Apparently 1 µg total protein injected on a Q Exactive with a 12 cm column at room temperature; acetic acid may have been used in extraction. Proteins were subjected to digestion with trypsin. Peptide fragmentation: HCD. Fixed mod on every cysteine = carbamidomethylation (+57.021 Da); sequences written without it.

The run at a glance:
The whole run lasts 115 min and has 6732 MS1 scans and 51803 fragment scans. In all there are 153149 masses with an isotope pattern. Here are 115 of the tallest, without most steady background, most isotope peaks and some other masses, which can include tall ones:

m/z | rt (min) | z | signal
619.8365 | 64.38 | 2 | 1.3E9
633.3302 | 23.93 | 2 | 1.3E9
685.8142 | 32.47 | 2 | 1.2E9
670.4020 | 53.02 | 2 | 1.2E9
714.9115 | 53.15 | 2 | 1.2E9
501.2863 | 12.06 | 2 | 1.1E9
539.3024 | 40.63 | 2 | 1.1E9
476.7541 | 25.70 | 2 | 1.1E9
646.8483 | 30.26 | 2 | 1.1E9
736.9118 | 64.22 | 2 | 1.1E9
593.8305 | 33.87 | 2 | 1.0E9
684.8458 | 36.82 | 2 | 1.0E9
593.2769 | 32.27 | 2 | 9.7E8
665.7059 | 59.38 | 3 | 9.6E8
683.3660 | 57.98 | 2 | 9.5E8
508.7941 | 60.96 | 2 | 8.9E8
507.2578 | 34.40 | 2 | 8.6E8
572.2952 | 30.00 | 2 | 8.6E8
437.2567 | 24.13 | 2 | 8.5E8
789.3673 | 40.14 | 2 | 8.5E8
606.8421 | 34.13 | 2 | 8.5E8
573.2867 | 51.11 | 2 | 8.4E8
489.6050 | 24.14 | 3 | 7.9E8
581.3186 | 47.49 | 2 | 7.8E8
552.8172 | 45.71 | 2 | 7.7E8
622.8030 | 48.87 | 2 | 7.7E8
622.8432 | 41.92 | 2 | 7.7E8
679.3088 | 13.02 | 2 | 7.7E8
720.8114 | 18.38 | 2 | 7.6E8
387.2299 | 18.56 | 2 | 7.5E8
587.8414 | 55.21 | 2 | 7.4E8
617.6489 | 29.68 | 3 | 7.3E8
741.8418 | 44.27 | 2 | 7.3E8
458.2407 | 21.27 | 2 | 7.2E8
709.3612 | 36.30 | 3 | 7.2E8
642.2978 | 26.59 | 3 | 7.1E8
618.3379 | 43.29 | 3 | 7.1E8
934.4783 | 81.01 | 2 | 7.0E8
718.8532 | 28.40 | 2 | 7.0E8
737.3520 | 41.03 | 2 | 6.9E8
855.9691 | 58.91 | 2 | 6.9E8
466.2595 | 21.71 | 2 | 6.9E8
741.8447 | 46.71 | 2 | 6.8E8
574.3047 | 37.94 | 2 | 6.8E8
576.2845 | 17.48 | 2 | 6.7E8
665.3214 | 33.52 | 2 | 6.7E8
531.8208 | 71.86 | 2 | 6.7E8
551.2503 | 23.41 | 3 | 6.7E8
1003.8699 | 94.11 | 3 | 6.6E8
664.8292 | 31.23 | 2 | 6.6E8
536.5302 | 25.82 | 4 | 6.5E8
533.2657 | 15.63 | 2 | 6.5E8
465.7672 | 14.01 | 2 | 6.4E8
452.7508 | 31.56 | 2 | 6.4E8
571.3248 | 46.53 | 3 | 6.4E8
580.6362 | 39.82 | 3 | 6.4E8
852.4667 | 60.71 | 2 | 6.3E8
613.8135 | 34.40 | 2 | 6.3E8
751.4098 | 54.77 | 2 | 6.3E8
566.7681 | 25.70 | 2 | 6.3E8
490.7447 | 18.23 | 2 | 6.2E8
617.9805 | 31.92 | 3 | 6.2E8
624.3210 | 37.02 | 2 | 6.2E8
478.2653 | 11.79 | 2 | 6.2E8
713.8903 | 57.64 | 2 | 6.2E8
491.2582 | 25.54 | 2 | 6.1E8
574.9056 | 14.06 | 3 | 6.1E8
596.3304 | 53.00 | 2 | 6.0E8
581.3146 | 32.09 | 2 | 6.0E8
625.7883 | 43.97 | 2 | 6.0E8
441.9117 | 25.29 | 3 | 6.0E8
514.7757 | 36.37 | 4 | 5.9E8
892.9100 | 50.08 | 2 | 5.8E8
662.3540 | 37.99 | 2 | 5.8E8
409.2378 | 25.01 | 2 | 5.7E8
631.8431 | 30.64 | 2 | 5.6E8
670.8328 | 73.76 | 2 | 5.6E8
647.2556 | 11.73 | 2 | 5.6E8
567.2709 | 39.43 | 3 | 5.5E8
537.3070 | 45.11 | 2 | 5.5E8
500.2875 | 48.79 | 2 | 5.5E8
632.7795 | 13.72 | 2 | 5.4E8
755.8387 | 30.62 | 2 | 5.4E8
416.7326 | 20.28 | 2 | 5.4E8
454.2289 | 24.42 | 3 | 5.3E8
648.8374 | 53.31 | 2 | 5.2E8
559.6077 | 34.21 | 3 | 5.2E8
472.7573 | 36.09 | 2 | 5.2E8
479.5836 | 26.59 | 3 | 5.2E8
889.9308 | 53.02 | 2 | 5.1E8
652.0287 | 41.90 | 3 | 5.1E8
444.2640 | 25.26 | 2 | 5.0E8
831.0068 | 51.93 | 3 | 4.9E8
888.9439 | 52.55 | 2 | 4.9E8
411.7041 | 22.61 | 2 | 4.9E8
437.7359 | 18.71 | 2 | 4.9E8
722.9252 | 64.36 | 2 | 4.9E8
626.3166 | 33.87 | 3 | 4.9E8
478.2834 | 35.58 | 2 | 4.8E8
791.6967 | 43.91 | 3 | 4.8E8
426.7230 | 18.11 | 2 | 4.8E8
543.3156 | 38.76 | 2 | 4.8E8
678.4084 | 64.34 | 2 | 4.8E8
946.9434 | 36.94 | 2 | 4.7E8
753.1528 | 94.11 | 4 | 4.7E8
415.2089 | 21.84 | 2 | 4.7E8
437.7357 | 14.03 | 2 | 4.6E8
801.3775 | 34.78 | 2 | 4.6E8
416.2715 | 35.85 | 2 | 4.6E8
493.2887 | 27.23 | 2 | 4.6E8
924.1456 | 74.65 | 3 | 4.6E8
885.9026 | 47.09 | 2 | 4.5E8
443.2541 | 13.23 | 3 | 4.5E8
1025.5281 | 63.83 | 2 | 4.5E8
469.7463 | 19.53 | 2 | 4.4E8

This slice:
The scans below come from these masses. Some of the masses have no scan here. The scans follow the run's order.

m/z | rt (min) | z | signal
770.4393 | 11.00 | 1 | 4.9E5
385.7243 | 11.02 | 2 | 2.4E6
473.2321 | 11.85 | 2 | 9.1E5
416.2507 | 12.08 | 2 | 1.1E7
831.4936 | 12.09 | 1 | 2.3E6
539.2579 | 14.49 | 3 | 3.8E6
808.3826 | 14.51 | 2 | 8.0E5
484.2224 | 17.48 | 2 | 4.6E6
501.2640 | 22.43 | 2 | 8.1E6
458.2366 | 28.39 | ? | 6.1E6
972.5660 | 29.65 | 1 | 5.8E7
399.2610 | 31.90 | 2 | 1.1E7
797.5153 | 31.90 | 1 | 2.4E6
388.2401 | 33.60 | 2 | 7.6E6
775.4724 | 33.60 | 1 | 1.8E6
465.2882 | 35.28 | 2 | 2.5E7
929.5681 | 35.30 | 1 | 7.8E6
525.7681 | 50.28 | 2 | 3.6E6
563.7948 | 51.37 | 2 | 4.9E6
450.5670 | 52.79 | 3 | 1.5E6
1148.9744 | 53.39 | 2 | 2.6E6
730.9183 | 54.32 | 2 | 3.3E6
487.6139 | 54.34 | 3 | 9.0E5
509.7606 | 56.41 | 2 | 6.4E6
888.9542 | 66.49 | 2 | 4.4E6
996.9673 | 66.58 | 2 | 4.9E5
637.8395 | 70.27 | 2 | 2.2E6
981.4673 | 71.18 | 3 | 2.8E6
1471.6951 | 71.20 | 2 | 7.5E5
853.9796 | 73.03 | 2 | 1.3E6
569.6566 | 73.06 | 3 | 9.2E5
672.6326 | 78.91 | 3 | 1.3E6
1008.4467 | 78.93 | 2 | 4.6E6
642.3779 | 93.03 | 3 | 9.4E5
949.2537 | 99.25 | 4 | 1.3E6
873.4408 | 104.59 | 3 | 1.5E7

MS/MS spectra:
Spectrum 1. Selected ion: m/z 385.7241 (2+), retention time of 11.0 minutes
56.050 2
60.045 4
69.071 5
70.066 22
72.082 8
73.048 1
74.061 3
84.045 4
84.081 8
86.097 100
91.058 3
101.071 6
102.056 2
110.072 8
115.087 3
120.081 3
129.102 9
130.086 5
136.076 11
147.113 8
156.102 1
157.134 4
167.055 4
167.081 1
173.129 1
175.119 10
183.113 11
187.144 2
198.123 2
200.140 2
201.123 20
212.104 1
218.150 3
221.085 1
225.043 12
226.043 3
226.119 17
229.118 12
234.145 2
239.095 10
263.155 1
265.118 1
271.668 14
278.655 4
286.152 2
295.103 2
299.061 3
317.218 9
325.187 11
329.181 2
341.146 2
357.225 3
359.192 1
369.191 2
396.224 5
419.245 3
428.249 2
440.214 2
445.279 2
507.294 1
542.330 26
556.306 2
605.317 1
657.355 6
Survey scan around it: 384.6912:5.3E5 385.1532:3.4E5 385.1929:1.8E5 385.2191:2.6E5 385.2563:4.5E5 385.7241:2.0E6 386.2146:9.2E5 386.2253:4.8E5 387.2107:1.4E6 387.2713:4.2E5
Peak annotations: imm(P) 70.07 | imm(V) 72.08 | imm(Q-NH3) 84.05 | imm(K-NH3) 84.08 | imm(L/I) 86.10 | imm(Q) 101.07 | y1-H2O 129.10 | y1-NH3 130.09 | y1 147.11 | PQ-CO internal 198.12 | y2-H2O 200.14 | a2 201.12 | y2 218.15 | PQ internal 226.12 | b2 229.12 | y5-NH3²⁺ 263.16 | y5²⁺ 271.67 | y3 317.22 | PQV internal 325.19 | y6²⁺ 329.18 | DPQ internal 341.15 | PQVA internal 396.22 | y4-NH3 428.25 | DPQV internal 440.21 | y4 445.28 | y5 542.33 | y6 657.36
Putative IDs:
#1 IDPQVAK (0.99)

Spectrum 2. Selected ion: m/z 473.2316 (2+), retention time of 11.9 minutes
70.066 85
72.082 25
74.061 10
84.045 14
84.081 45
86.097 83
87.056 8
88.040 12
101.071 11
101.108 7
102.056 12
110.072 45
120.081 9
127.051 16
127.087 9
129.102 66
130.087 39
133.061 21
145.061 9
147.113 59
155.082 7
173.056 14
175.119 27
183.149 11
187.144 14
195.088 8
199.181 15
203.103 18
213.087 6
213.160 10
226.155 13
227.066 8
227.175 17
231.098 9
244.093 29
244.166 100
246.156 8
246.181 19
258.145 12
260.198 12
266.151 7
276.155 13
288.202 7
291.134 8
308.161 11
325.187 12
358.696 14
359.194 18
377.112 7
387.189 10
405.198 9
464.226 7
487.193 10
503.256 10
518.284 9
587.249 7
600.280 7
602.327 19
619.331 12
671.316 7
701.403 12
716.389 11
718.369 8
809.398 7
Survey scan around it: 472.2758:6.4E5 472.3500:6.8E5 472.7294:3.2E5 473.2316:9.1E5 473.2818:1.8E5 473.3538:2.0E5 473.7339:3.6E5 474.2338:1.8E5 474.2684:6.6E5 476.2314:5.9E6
Peak annotations: imm(P) 70.07 | imm(T) 74.06 | imm(E-H2O) 84.05 | imm(K-NH3) 84.08 | imm(L/I) 86.10 | imm(D) 88.04 | imm(K) 101.11 | imm(E) 102.06 | y1-H2O 129.10 | y1-NH3 130.09 | a2 145.06 | y1 147.11 | b2 173.06 | y2-H2O 258.15 | y2 276.16 | y6²⁺ 358.70 | y3-H2O 387.19 | y3 405.20 | precursor-H2O²⁺ 464.23 | y4 518.28 | y5 619.33 | y6 716.39
Putative IDs:
#1 GDGPTIEEK (0.99)

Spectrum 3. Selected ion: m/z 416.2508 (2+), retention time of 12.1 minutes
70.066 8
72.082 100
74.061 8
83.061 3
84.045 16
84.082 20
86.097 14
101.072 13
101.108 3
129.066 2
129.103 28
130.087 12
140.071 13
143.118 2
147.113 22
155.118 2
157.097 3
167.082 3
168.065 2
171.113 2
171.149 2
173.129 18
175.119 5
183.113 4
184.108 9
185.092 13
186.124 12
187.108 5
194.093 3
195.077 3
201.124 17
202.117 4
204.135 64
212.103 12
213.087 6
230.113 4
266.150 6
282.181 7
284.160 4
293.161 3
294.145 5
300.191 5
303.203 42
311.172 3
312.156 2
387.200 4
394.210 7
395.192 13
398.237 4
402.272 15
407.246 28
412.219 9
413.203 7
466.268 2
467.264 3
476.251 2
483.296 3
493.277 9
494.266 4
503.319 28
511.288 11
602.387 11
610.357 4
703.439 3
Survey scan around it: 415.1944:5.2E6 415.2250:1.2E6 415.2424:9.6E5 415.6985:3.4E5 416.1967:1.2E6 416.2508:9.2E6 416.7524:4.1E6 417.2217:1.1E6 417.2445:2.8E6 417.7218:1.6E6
Peak annotations: imm(V) 72.08 | imm(T) 74.06 | imm(Q-NH3) 84.05 | imm(K-NH3) 84.08 | a1 101.07 | imm(K) 101.11 | y1-H2O 129.10 | y1-NH3 130.09 | y1 147.11 | VG internal 157.10 | TV-CO internal 173.13 | TV-H2O internal 183.11 | y2-H2O 186.12 | y2-NH3 187.11 | TV internal 201.12 | a2 202.12 | y2 204.14 | b2-H2O 212.10 | b2-NH3 213.09 | b2 230.11 | VTV-H2O internal 282.18 | VTV internal 300.19 | y3 303.20 | b3-H2O 311.17 | b3-NH3 312.16 | y4 402.27 | precursor-H2O²⁺ 407.25 | b4-H2O 412.22 | b4-NH3 413.20 | y5 503.32 | b5-H2O 511.29 | y6 602.39 | b6-H2O 610.36 | y7 703.44
Putative IDs:
#1 QTVTVVGK (0.99)

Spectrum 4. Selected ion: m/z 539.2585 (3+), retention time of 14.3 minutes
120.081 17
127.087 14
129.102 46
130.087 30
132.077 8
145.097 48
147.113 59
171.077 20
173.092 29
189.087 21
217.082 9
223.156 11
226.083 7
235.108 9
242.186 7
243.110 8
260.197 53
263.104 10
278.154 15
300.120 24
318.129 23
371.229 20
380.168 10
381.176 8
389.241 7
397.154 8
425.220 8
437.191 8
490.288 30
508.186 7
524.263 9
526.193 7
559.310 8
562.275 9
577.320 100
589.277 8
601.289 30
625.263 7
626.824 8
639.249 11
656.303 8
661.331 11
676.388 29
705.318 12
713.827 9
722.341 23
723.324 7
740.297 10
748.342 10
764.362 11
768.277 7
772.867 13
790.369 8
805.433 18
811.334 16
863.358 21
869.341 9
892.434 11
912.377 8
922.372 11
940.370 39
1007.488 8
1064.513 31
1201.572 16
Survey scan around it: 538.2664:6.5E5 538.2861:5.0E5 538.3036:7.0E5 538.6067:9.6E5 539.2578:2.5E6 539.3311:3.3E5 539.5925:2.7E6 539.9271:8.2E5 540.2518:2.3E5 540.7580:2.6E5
Peak annotations: y1-H2O 129.10 | y1-NH3 130.09 | a2 145.10 | y1 147.11 | ST-H2O internal 171.08 | b2 173.09 | ST internal 189.09 | y2-H2O 242.19 | NQ internal 243.11 | y2 260.20 | STE-H2O internal 300.12 | STE internal 318.13 | y3-H2O 371.23 | NQH internal 380.17 | y3 389.24 | NQHG internal 437.19 | y4 490.29 | y5-H2O 559.31 | y5 577.32 | y11²⁺ 601.29 | y6 676.39 | y13-NH3²⁺ 713.83 | y13²⁺ 722.34 | y14²⁺ 772.87 | y7 805.43 | b8 811.33 | a9 912.38 | b9-H2O 922.37 | b9 940.37 | y9 1007.49 | y10 1064.51 | y11 1201.57
Putative IDs:
#1 ATNQHGSDEVSTELK (0.99)

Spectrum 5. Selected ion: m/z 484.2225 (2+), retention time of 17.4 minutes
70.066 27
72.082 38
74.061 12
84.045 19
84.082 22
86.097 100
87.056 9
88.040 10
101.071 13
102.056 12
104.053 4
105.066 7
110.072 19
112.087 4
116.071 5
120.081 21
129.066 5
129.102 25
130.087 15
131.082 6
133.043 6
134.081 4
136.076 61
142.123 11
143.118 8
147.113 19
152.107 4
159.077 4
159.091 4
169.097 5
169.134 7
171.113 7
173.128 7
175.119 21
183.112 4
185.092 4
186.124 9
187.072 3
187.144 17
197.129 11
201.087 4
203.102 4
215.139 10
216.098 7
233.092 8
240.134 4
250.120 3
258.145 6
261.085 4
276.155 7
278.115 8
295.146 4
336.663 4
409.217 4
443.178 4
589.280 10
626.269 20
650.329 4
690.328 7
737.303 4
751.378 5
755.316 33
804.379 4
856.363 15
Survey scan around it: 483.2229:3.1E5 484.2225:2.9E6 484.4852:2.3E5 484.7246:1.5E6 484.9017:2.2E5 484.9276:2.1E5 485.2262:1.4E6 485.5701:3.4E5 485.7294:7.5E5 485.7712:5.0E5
Peak annotations: imm(P) 70.07 | imm(T) 74.06 | imm(E-H2O) 84.05 | imm(K-NH3) 84.08 | imm(N) 87.06 | imm(E) 102.06 | y1-H2O 129.10 | y1-NH3 130.09 | imm(Y) 136.08 | y1 147.11 | a2 250.12 | y2-H2O 258.15 | b2-NH3 261.09 | y2 276.16 | b2 278.12 | y5²⁺ 295.15 | y6-H2O²⁺ 336.66 | PSEE internal 443.18 | y5 589.28 | y6 690.33 | y7 804.38
Putative IDs:
#1 YNTPSEEK (0.80)

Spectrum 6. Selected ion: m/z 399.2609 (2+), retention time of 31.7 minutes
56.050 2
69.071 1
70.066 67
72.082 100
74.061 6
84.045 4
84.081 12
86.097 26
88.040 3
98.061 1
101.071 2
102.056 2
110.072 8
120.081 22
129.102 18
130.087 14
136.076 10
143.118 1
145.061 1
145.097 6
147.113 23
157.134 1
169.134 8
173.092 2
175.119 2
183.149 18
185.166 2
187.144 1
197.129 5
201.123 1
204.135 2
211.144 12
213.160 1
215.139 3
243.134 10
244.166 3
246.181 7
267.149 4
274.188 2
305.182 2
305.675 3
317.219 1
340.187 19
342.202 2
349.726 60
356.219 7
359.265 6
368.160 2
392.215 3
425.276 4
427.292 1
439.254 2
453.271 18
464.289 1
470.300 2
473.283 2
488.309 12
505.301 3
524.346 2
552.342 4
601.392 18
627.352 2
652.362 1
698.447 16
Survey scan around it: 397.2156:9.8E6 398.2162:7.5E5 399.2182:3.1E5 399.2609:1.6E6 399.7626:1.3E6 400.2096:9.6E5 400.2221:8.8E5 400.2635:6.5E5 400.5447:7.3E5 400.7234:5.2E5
Peak annotations: imm(P) 70.07 | imm(V) 72.08 | imm(E-H2O) 84.05 | imm(K-NH3) 84.08 | imm(L/I) 86.10 | imm(E) 102.06 | y1-H2O 129.10 | y1-NH3 130.09 | y1 147.11 | a2 169.13 | PL-CO internal 183.15 | LV-CO internal 185.17 | b2 197.13 | PL internal 211.14 | LV internal 213.16 | LE-CO internal 215.14 | LE internal 243.13 | y2 246.18 | PLE internal 340.19 | ELV internal 342.20 | y6²⁺ 349.73 | LEL internal 356.22 | y3 359.27 | b4 439.25 | PLEL internal 453.27 | y4-H2O 470.30 | y4 488.31 | a5 524.35 | b5 552.34 | y5 601.39 | y6 698.45
Putative IDs:
#1 VPLELVK (0.90)
#2 VPIELVK (0.05)
The sequence fits with Ile and with Leu.

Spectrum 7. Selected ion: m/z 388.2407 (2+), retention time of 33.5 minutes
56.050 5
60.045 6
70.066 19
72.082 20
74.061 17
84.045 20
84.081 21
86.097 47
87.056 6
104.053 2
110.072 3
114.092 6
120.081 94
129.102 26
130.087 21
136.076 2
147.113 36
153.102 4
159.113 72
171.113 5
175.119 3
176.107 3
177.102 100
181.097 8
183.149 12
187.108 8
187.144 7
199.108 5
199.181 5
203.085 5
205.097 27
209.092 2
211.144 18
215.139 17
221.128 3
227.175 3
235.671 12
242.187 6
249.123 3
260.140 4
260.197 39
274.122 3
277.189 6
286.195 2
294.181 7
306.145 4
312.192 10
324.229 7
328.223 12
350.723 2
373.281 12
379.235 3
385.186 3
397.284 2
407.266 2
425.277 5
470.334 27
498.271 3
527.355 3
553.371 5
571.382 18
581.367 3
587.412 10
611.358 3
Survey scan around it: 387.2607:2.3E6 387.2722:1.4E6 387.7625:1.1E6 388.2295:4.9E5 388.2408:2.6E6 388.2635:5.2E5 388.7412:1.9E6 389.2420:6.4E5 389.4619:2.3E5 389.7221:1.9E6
Peak annotations: imm(P) 70.07 | imm(T) 74.06 | imm(K-NH3) 84.08 | imm(L/I) 86.10 | imm(F) 120.08 | y1-H2O 129.10 | y1-NH3 130.09 | y1 147.11 | TP-CO internal 171.11 | a2 177.10 | TP-H2O internal 181.10 | PI-CO internal 183.15 | TP internal 199.11 | IL-CO internal 199.18 | b2 205.10 | PI internal 211.14 | FT-CO internal 221.13 | IL internal 227.18 | y4²⁺ 235.67 | y2-H2O 242.19 | FT internal 249.12 | y2 260.20 | y5-H2O²⁺ 277.19 | y5²⁺ 286.20 | TPI-H2O internal 294.18 | b3 306.15 | TPI internal 312.19 | PIL internal 324.23 | y6-H2O²⁺ 350.72 | y3 373.28 | precursor-H2O²⁺ 379.24 | b4-H2O 385.19 | TPIL internal 425.28 | y4 470.33 | b5-H2O 498.27 | y5-H2O 553.37 | y5 571.38 | b6-H2O 611.36
Putative IDs:
#1 GFTPILK (0.99)

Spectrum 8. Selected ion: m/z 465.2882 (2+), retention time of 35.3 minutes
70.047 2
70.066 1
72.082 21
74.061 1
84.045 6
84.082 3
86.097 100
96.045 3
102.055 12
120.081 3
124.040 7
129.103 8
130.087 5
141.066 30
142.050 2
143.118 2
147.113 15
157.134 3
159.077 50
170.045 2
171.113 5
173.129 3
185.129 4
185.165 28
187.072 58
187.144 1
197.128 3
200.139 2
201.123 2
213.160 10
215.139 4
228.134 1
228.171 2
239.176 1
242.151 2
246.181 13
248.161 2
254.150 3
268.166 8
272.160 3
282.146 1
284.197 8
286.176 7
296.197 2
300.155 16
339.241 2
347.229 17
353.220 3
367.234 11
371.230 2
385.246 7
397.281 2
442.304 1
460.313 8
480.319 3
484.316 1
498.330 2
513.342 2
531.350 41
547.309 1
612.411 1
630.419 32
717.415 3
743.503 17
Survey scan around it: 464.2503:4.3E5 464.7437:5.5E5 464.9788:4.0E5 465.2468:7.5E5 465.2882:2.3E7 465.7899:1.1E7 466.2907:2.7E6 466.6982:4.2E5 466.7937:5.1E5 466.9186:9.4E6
Peak annotations: imm(V) 72.08 | imm(T) 74.06 | imm(E-H2O) 84.05 | imm(K-NH3) 84.08 | imm(L/I) 86.10 | imm(E) 102.06 | y1-H2O 129.10 | y1-NH3 130.09 | VA-CO internal 143.12 | y1 147.11 | AL-CO internal 157.13 | a2 159.08 | VA internal 171.11 | TV-CO internal 173.13 | AL internal 185.13 | LV-CO internal 185.17 | b2 187.07 | LT-CO internal 187.14 | LT-H2O internal 197.13 | TV internal 201.12 | LV internal 213.16 | LT internal 215.14 | y2-H2O 228.17 | y2 246.18 | ALT-H2O internal 268.17 | a3 272.16 | b3-H2O 282.15 | LVA internal 284.20 | ALT internal 286.18 | b3 300.16 | y3 347.23 | VALT internal 385.25 | LVAL internal 397.28 | y4-H2O 442.30 | y4 460.31 | y5-H2O 513.34 | y5 531.35 | y6-H2O 612.41 | y6 630.42 | y7 743.50
Putative IDs:
#1 GELVALTVK (0.99)

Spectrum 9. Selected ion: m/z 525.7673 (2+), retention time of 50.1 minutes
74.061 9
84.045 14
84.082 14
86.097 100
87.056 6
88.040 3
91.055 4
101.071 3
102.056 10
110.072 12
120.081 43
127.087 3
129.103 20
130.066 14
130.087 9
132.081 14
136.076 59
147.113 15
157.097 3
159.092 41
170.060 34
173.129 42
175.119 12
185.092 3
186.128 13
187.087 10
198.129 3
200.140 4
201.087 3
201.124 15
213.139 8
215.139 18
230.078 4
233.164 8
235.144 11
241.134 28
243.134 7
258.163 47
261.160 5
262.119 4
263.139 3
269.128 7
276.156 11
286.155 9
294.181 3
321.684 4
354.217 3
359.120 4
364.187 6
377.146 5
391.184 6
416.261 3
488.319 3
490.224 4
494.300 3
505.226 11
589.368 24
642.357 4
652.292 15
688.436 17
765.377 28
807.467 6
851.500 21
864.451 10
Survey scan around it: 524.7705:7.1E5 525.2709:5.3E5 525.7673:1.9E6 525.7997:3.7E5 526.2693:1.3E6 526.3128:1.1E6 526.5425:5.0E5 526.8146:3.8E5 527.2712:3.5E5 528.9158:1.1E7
Peak annotations: imm(E-H2O) 84.05 | imm(K-NH3) 84.08 | imm(L/I) 86.10 | imm(N) 87.06 | imm(D) 88.04 | imm(E) 102.06 | imm(F) 120.08 | y1-H2O 129.10 | y1-NH3 130.09 | y1 147.11 | imm(W) 159.09 | a2 258.16 | y2 276.16 | b2 286.16 | NDE internal 359.12 | FND internal 377.15 | y3 391.18 | y4 505.23 | y5 652.29 | y6 765.38 | y7 864.45
Putative IDs:
#1 WVLFNDEK (0.99)
Probable second peptide in the scan: SLYVTSLIR/2 at m/z 526.31, with y1 175.12 | b2 201.12 | b3 364.19 | y4 488.32 | y5 589.37 | y6 688.44 | y7 851.50

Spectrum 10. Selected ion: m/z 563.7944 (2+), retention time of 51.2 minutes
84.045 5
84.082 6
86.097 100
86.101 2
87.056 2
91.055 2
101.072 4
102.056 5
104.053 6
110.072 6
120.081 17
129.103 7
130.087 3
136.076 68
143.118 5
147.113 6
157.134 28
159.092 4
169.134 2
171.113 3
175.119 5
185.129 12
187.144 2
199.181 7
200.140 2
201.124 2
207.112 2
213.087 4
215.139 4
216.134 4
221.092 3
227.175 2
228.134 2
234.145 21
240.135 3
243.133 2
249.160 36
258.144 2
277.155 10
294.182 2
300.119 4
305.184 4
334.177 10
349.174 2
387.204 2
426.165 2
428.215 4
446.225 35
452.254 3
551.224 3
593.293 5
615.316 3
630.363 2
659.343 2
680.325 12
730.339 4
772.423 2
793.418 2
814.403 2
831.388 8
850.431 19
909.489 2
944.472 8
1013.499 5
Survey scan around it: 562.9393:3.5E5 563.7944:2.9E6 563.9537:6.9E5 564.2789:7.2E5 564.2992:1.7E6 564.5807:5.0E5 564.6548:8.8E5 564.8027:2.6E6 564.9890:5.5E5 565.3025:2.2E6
Peak annotations: imm(K-NH3) 84.08 | imm(L/I) 86.10 | imm(F) 120.08 | y1-H2O 129.10 | y1-NH3 130.09 | imm(Y) 136.08 | GI-CO internal 143.12 | y1 147.11 | GI internal 171.11 | IS internal 201.12 | PD internal 213.09 | y2-H2O 216.13 | YG internal 221.09 | y2 234.15 | GIS-H2O internal 240.14 | a2 249.16 | GIS internal 258.14 | b2 277.16 | PDS internal 300.12 | b3 334.18 | y3 349.17 | y4-H2O 428.22 | y4 446.23 | y5 593.29 | y6 680.33 | y8 850.43 | y9 1013.50
Putative IDs:
#1 LYGISFPDSK (0.99)

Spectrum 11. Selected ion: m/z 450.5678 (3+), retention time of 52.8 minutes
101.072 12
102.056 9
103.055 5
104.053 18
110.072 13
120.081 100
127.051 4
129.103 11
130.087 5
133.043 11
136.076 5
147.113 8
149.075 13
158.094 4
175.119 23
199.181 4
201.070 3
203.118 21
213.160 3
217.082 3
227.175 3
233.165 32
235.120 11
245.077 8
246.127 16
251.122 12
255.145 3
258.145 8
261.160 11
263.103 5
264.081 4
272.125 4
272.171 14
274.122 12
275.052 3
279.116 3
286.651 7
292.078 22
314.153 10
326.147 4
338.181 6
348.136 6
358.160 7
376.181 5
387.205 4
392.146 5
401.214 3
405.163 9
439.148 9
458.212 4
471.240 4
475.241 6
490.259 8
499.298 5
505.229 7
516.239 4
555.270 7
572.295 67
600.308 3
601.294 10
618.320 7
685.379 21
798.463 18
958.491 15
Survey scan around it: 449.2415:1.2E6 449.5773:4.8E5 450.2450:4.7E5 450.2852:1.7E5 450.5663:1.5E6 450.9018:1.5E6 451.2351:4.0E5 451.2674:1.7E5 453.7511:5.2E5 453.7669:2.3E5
Peak annotations: imm(M) 104.05 | imm(H) 110.07 | imm(F) 120.08 | imm(C(cam)) 133.04 | imm(Y) 136.08 | y1-NH3 158.09 | y1 175.12 | LL-CO internal 199.18 | LL internal 227.18 | a2 233.17 | PH internal 235.12 | CL-CO internal 246.13 | FM-CO internal 251.12 | b2 261.16 | MC-CO internal 264.08 | CL internal 274.12 | FM internal 279.12 | y4²⁺ 286.65 | MC internal 292.08 | y2 338.18 | CLL internal 387.21 | MCL internal 405.16 | FMC internal 439.15 | y3-NH3 458.21 | y7-NH3²⁺ 471.24 | y3 475.24 | y4-NH3 555.27 | y4 572.30 | y5 685.38 | y6 798.46 | y7 958.49
Putative IDs:
#1 IFMCLLPHYR (0.99)

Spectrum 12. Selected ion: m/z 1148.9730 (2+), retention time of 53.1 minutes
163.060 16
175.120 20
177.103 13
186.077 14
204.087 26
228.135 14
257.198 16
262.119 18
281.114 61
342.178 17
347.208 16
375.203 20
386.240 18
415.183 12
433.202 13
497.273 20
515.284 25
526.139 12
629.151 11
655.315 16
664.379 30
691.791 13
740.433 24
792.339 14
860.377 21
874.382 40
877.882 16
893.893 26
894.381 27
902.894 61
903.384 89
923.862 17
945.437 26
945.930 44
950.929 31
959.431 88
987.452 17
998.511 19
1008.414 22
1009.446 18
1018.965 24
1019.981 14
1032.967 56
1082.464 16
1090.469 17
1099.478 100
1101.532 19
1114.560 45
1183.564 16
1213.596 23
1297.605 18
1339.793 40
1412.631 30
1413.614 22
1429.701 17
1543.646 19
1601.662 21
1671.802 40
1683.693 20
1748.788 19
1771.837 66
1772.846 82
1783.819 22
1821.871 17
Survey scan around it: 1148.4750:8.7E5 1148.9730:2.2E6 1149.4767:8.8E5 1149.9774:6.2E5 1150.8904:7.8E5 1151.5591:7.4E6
Peak annotations: no assignments
Putative IDs: none found

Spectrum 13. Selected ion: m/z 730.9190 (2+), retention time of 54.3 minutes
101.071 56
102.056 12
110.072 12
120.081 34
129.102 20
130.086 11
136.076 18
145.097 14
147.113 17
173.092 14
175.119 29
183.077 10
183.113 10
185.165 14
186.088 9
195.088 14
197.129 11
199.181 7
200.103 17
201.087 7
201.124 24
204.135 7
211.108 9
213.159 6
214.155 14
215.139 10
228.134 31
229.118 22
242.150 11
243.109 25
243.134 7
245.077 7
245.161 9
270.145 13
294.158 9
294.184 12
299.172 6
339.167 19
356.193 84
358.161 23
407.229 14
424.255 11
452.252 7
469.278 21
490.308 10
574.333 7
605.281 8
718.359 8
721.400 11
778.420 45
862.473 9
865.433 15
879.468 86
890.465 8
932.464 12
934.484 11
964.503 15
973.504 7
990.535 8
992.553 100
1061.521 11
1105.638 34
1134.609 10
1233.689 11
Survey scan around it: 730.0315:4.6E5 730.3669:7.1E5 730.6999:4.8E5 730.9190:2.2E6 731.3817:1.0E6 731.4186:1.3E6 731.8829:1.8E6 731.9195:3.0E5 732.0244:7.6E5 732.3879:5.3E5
Peak annotations: imm(Q) 101.07 | imm(F) 120.08 | y1 175.12 | IT-H2O internal 197.13 | b2-NH3 211.11 | QI-CO internal 214.16 | IT internal 215.14 | b2 228.13 | QI internal 242.15 | NQ internal 243.11 | b3-NH3 339.17 | b3 356.19 | b4-NH3 452.25 | b4 469.28 | y5 574.33 | y6 721.40 | y7 778.42 | y8 879.47 | y9 992.55 | y10 1105.64 | y11 1233.69
Putative IDs:
#1 LNQIITGFQSAIR (0.99)

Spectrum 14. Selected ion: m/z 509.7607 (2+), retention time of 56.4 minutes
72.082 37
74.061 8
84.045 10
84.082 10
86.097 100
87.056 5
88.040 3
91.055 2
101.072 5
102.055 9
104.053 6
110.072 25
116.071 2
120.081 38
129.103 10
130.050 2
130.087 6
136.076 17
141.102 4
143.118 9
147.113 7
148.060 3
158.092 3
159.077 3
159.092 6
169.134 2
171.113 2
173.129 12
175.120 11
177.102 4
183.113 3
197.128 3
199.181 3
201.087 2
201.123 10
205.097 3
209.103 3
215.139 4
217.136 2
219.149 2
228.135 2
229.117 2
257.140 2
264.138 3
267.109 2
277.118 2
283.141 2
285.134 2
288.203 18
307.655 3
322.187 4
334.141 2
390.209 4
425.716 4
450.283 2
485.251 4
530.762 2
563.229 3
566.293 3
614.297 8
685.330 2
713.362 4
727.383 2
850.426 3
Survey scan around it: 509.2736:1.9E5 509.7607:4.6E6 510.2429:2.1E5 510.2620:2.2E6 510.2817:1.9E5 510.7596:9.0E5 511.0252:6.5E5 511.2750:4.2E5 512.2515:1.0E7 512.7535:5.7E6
Peak annotations: imm(L/I) 86.10 | imm(D) 88.04 | imm(H) 110.07 | imm(F) 120.08 | imm(Y) 136.08 | a2 141.10 | y1-NH3 158.09 | y1 175.12 | DL-CO internal 201.12 | AH internal 209.10 | DL internal 229.12 | HF-CO internal 257.14 | HF internal 285.13 | y2 288.20 | y6²⁺ 425.72 | HFYD internal 563.23 | y4 566.29 | y5 713.36 | y6 850.43
Putative IDs:
#1 PAHFYDLR (0.65)

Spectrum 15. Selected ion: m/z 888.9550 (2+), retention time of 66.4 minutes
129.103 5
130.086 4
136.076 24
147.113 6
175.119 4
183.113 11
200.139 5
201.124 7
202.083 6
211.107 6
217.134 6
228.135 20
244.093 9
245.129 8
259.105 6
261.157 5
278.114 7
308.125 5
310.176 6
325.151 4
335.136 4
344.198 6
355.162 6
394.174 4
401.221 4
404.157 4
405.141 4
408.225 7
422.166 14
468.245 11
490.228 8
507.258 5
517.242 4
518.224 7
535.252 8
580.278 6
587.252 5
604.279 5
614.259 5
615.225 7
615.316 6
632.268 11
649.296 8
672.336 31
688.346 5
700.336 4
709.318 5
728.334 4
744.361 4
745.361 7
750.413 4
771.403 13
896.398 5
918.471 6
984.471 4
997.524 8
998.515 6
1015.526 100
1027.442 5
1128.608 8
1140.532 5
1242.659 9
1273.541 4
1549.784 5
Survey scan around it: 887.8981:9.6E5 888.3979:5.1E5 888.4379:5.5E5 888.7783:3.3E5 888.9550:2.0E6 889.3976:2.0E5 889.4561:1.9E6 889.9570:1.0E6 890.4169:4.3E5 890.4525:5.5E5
Peak annotations: y1-H2O 129.10 | y1-NH3 130.09 | imm(Y) 136.08 | y1 147.11 | a2 200.14 | NS internal 202.08 | b2-NH3 211.11 | PF-CO internal 217.13 | b2 228.14 | PF internal 245.13 | NSG internal 259.11 | YN internal 278.11 | SGY internal 308.13 | y2 310.18 | GYN internal 335.14 | PFV internal 344.20 | b4-NH3 355.16 | PFVG internal 401.22 | NSGY internal 422.17 | y4 468.25 | a5 507.26 | b5-H2O 517.24 | b5-NH3 518.22 | b5 535.25 | y5 615.32 | b6-NH3 632.27 | b6 649.30 | y6 672.34 | b7-H2O 744.36 | y7 771.40 | y8 918.47 | y9-H2O 997.52 | y9 1015.53 | y10 1128.61 | y11 1242.66 | y14 1549.78
Putative IDs:
#1 LNSGYNIPFVGFGTYK (0.99)

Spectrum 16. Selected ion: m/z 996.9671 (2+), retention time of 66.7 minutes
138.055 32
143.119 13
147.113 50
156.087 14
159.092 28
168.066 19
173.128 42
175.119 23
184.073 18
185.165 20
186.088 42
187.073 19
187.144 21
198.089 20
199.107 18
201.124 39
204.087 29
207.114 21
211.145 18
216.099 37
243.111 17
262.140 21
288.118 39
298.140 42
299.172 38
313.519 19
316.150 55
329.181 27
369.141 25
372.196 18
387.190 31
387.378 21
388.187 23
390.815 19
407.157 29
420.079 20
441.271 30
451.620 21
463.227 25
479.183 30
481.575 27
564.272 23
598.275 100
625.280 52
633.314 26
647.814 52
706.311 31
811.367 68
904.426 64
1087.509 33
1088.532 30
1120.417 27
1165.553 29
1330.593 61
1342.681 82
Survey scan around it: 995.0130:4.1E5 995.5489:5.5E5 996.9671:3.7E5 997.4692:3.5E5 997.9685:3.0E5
Peak annotations: y1 147.11 | imm(W) 159.09 | a2 173.13 | b2 201.12 | y2 262.14 | TDA internal 288.12 | b3-H2O 298.14 | b3 316.15 | b4 387.19 | DQY internal 407.16 | y5 625.28 | y6 811.37 | y8 1087.51 | b10-NH3 1165.55 | y10 1330.59
Putative IDs:
#1 VTDAYLDQYLWYEADK (0.99)

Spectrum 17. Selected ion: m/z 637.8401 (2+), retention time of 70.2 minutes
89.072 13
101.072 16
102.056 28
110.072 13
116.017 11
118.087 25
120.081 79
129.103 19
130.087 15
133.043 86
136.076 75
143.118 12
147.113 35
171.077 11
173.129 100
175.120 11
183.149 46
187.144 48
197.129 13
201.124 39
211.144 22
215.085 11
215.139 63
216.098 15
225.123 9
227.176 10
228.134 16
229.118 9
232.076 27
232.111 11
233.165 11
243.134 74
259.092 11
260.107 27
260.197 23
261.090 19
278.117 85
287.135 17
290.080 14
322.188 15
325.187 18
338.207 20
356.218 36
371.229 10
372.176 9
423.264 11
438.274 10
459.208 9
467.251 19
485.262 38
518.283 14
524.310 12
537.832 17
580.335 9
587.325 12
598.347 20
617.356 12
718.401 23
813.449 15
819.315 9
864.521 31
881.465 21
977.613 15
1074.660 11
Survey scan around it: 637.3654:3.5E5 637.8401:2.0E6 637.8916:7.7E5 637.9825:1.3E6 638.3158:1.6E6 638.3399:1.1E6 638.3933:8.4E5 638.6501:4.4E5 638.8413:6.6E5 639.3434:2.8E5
Peak annotations: a1 102.06 | y1 118.09 | imm(C(cam)) 133.04 | a2 215.14 | SGA internal 216.10 | b2-H2O 225.12 | b2 243.13 | y2-H2O 260.11 | y2 278.12 | SGAA internal 287.14 | b3-H2O 338.21 | b3 356.22 | IISG internal 371.23 | b4-H2O 467.25 | b4 485.26 | b5-H2O 580.34 | b5 598.35
Putative IDs:
#1 ELIEIISGAACV (0.99)
Probable second peptide in the scan: TLEGECEVLYTVEEIK/3 at m/z 637.98, with y1 147.11 | y2 260.20 | y4 518.28 | y5 617.36 | y6 718.40 | b7 819.32 | y7 881.47

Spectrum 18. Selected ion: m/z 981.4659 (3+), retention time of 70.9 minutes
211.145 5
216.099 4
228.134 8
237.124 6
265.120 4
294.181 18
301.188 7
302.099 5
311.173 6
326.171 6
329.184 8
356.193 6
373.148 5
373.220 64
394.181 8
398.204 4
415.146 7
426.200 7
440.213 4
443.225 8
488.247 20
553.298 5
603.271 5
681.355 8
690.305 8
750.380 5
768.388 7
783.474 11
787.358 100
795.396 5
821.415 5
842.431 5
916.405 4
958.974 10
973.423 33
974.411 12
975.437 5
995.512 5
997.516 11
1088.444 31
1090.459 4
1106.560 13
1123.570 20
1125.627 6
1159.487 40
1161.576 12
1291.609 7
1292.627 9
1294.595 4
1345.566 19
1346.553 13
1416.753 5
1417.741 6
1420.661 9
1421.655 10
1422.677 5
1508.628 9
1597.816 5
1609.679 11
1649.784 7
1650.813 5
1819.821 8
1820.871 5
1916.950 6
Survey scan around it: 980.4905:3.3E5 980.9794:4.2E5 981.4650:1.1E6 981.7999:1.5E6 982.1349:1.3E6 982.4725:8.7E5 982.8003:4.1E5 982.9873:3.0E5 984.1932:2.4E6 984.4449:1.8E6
Peak annotations: PI internal 211.15 | b3 216.10 | IN internal 228.13 | TY-CO internal 237.12 | TY internal 265.12 | a4 301.19 | DGE internal 302.10 | b4-H2O 311.17 | PDL internal 326.17 | b4 329.18 | y3-NH3 356.19 | WAD internal 373.15 | y3 373.22 | y7²⁺ 394.18 | PSDD internal 415.15 | b5-NH3 426.20 | INPD internal 440.21 | b5 443.23 | y4 488.25 | PDLLN internal 553.30 | y5 603.27 | PDLLNQ internal 681.36 | y6 690.31 | b8-H2O 750.38 | b8 768.39 | y7 787.36 | y8 916.41 | y9 973.42 | b10 995.51 | y10 1088.44 | b11 1123.57 | y11 1159.49 | y12 1345.57 | b14-H2O 1416.75 | b14-NH3 1417.74 | y13 1508.63 | b15 1597.82 | y14 1609.68 | y16 1819.82
Putative IDs:
#1 GTGINPDLLNQPITYWADGEPSDDPTR (0.99)

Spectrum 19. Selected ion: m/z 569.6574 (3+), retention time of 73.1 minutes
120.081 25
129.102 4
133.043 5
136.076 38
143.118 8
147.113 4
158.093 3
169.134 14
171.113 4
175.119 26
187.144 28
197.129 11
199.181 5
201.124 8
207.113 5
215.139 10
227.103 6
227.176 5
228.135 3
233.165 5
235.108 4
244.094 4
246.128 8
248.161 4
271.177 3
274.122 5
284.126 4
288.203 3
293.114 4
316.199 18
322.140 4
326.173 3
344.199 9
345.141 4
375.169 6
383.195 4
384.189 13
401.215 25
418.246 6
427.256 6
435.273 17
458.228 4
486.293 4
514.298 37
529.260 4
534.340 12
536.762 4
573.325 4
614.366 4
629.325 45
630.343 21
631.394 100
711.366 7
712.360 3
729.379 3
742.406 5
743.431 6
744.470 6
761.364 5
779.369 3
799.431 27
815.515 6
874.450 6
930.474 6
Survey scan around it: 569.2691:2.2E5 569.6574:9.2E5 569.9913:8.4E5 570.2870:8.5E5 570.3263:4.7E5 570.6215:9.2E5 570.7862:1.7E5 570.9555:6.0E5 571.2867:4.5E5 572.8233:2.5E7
Peak annotations: imm(F) 120.08 | imm(Y) 136.08 | y1-NH3 158.09 | y1 175.12 | a2 187.14 | b2-H2O 197.13 | YA-CO internal 207.11 | b2 215.14 | NL internal 228.14 | YA internal 235.11 | EN internal 244.09 | y2-NH3 271.18 | y2 288.20 | y5²⁺ 316.20 | ASY internal 322.14 | b3-H2O 326.17 | PVF internal 344.20 | TEN internal 345.14 | y3-NH3 418.25 | y3 435.27 | b4 458.23 | y4 534.34 | y5-NH3 614.37 | y5 631.39 | b7-H2O 711.37 | b7 729.38 | y7 815.52
Putative IDs:
#1 LTENLASYAIPVFIR (0.99)
Probable second peptide in the scan: IIEAIYEMLGPEVTK/3 at m/z 569.31, with y1 147.11 | b2 227.18 | y2 248.16 | b4 427.26 | y5 573.33 | y6 630.34 | y7 743.43

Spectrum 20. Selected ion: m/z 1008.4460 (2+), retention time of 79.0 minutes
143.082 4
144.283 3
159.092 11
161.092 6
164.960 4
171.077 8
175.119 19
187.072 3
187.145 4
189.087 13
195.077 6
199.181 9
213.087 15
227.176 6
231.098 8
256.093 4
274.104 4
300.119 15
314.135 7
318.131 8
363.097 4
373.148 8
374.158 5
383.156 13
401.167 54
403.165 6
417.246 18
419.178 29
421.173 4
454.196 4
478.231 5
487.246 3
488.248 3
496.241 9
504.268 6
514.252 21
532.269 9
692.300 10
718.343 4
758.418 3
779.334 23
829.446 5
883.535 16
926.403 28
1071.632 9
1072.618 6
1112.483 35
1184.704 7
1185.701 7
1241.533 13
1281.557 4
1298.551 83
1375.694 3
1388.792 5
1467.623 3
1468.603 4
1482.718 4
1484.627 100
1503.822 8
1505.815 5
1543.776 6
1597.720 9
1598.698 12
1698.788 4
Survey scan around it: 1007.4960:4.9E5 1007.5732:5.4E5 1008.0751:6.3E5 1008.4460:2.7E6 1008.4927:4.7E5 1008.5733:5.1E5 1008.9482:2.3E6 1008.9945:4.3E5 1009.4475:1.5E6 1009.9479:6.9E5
Peak annotations: imm(W) 159.09 | a2 161.09 | b2-H2O 171.08 | y1 175.12 | GE internal 187.07 | b2 189.09 | TE-H2O internal 213.09 | TE internal 231.10 | b3-H2O 300.12 | b3 318.13 | SCD internal 363.10 | b4-H2O 401.17 | y3 417.25 | b4 419.18 | a5 504.27 | b5-H2O 514.25 | b5 532.27 | y5 692.30 | b6 718.34 | y6 779.33 | y7 926.40 | y8 1112.48 | y9 1241.53 | y10 1298.55 | y11-NH3 1467.62 | b12 1484.63 | y12 1597.72 | y13 1698.79
Putative IDs:
#1 STETIWGEWFSCDIER (0.99)

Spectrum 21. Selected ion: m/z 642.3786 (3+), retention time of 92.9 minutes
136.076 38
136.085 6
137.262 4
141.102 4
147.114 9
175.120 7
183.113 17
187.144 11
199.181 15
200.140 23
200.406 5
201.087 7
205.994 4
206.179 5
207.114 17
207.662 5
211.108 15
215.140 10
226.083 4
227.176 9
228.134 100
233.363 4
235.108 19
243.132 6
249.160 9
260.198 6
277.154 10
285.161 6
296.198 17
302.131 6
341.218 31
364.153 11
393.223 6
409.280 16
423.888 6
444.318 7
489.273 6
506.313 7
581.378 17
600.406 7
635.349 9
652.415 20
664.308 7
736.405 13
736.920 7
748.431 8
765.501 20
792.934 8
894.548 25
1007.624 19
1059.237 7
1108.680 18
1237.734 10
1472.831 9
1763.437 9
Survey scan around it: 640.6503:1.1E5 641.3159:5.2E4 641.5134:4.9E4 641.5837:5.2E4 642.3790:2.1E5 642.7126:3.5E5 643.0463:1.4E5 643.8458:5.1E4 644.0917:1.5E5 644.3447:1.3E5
Peak annotations: imm(Y) 136.08 | y1 147.11 | y3²⁺ 187.14 | LI-CO internal 199.18 | a2 200.14 | AE internal 201.09 | YA-CO internal 207.11 | b2-NH3 211.11 | TI internal 215.14 | LI internal 227.18 | b2 228.13 | YA internal 235.11 | IE internal 243.13 | IY-CO internal 249.16 | y2 260.20 | IY internal 277.15 | b3 341.22 | YAE internal 364.15 | IAHA internal 393.22 | y4 444.32 | y5 581.38 | y6 652.42 | y13²⁺ 736.41 | y7 765.50 | y8 894.55 | y9 1007.62 | y10 1108.68 | y11 1237.73
Putative IDs:
#1 INLIYAETIEIAHALLK (0.99)

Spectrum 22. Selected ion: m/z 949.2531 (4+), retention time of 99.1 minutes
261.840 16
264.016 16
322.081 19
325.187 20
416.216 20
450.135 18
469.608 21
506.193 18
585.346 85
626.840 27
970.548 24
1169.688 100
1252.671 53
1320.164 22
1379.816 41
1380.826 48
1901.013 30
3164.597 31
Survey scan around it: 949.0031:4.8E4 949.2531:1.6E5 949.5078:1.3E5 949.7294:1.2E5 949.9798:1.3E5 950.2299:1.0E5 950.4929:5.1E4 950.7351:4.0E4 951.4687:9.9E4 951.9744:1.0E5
Peak annotations: PVQ internal 325.19 | b4 416.22 | y11²⁺ 585.35 | b9 970.55 | y11 1169.69 | y13 1379.82 | y13 M+1 1380.83
Putative IDs:
#1 LSNTLNTLLVDLGLDDDEGTNAEPIPVQNVTASILK via the M+1 peak (0.55)

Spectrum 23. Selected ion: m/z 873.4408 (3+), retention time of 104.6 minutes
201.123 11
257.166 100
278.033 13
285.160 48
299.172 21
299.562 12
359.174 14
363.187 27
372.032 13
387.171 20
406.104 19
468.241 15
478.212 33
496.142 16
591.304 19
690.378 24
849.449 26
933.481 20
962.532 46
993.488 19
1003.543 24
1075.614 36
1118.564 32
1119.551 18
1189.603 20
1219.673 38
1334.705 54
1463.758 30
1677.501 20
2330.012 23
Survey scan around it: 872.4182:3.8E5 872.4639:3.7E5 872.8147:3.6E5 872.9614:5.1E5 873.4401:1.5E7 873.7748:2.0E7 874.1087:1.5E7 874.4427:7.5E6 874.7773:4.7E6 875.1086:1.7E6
Peak annotations: b3 299.17 | y3 363.19 | y4 478.21 | y5 591.30 | y6 690.38 | y9 1003.54 | y10 1118.56 | y11 1189.60
Putative IDs:
#1 ALNALCAQLMTELADALEVLDTDK (0.90)

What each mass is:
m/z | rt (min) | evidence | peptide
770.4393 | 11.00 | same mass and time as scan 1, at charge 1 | IDPQVAK
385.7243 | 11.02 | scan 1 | IDPQVAK
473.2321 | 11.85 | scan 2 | GDGPTIEEK
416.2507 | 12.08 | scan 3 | QTVTVVGK
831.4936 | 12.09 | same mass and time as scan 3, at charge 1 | QTVTVVGK
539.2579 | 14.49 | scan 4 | ATNQHGSDEVSTELK
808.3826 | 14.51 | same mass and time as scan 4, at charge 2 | ATNQHGSDEVSTELK
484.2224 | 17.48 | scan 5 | YNTPSEEK (uncertain)
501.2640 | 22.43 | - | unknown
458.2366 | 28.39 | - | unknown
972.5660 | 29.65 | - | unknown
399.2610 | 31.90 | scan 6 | VPLELVK
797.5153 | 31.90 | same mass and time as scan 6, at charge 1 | VPLELVK
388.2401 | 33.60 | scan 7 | GFTPILK
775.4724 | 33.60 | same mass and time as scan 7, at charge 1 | GFTPILK
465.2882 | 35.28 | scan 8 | GELVALTVK
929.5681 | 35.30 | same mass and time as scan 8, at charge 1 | GELVALTVK
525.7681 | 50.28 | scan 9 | WVLFNDEK
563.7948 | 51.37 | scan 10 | LYGISFPDSK
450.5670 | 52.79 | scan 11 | IFMCLLPHYR
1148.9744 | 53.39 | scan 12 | unknown
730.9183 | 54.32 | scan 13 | LNQIITGFQSAIR
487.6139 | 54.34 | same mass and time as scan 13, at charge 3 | LNQIITGFQSAIR
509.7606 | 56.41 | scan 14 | PAHFYDLR (uncertain)
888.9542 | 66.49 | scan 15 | LNSGYNIPFVGFGTYK
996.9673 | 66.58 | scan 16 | VTDAYLDQYLWYEADK
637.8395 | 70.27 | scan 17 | ELIEIISGAACV
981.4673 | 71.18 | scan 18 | GTGINPDLLNQPITYWADGEPSDDPTR
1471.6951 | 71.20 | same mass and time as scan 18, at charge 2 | GTGINPDLLNQPITYWADGEPSDDPTR
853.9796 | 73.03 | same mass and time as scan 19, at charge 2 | LTENLASYAIPVFIR
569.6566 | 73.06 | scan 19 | LTENLASYAIPVFIR
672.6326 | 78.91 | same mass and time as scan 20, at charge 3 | STETIWGEWFSCDIER
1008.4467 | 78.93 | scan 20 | STETIWGEWFSCDIER
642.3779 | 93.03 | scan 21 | INLIYAETIEIAHALLK
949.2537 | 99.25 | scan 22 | LSNTLNTLLVDLGLDDDEGTNAEPIPVQNVTASILK via the M+1 peak (uncertain)
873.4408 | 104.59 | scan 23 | ALNALCAQLMTELADALEVLDTDK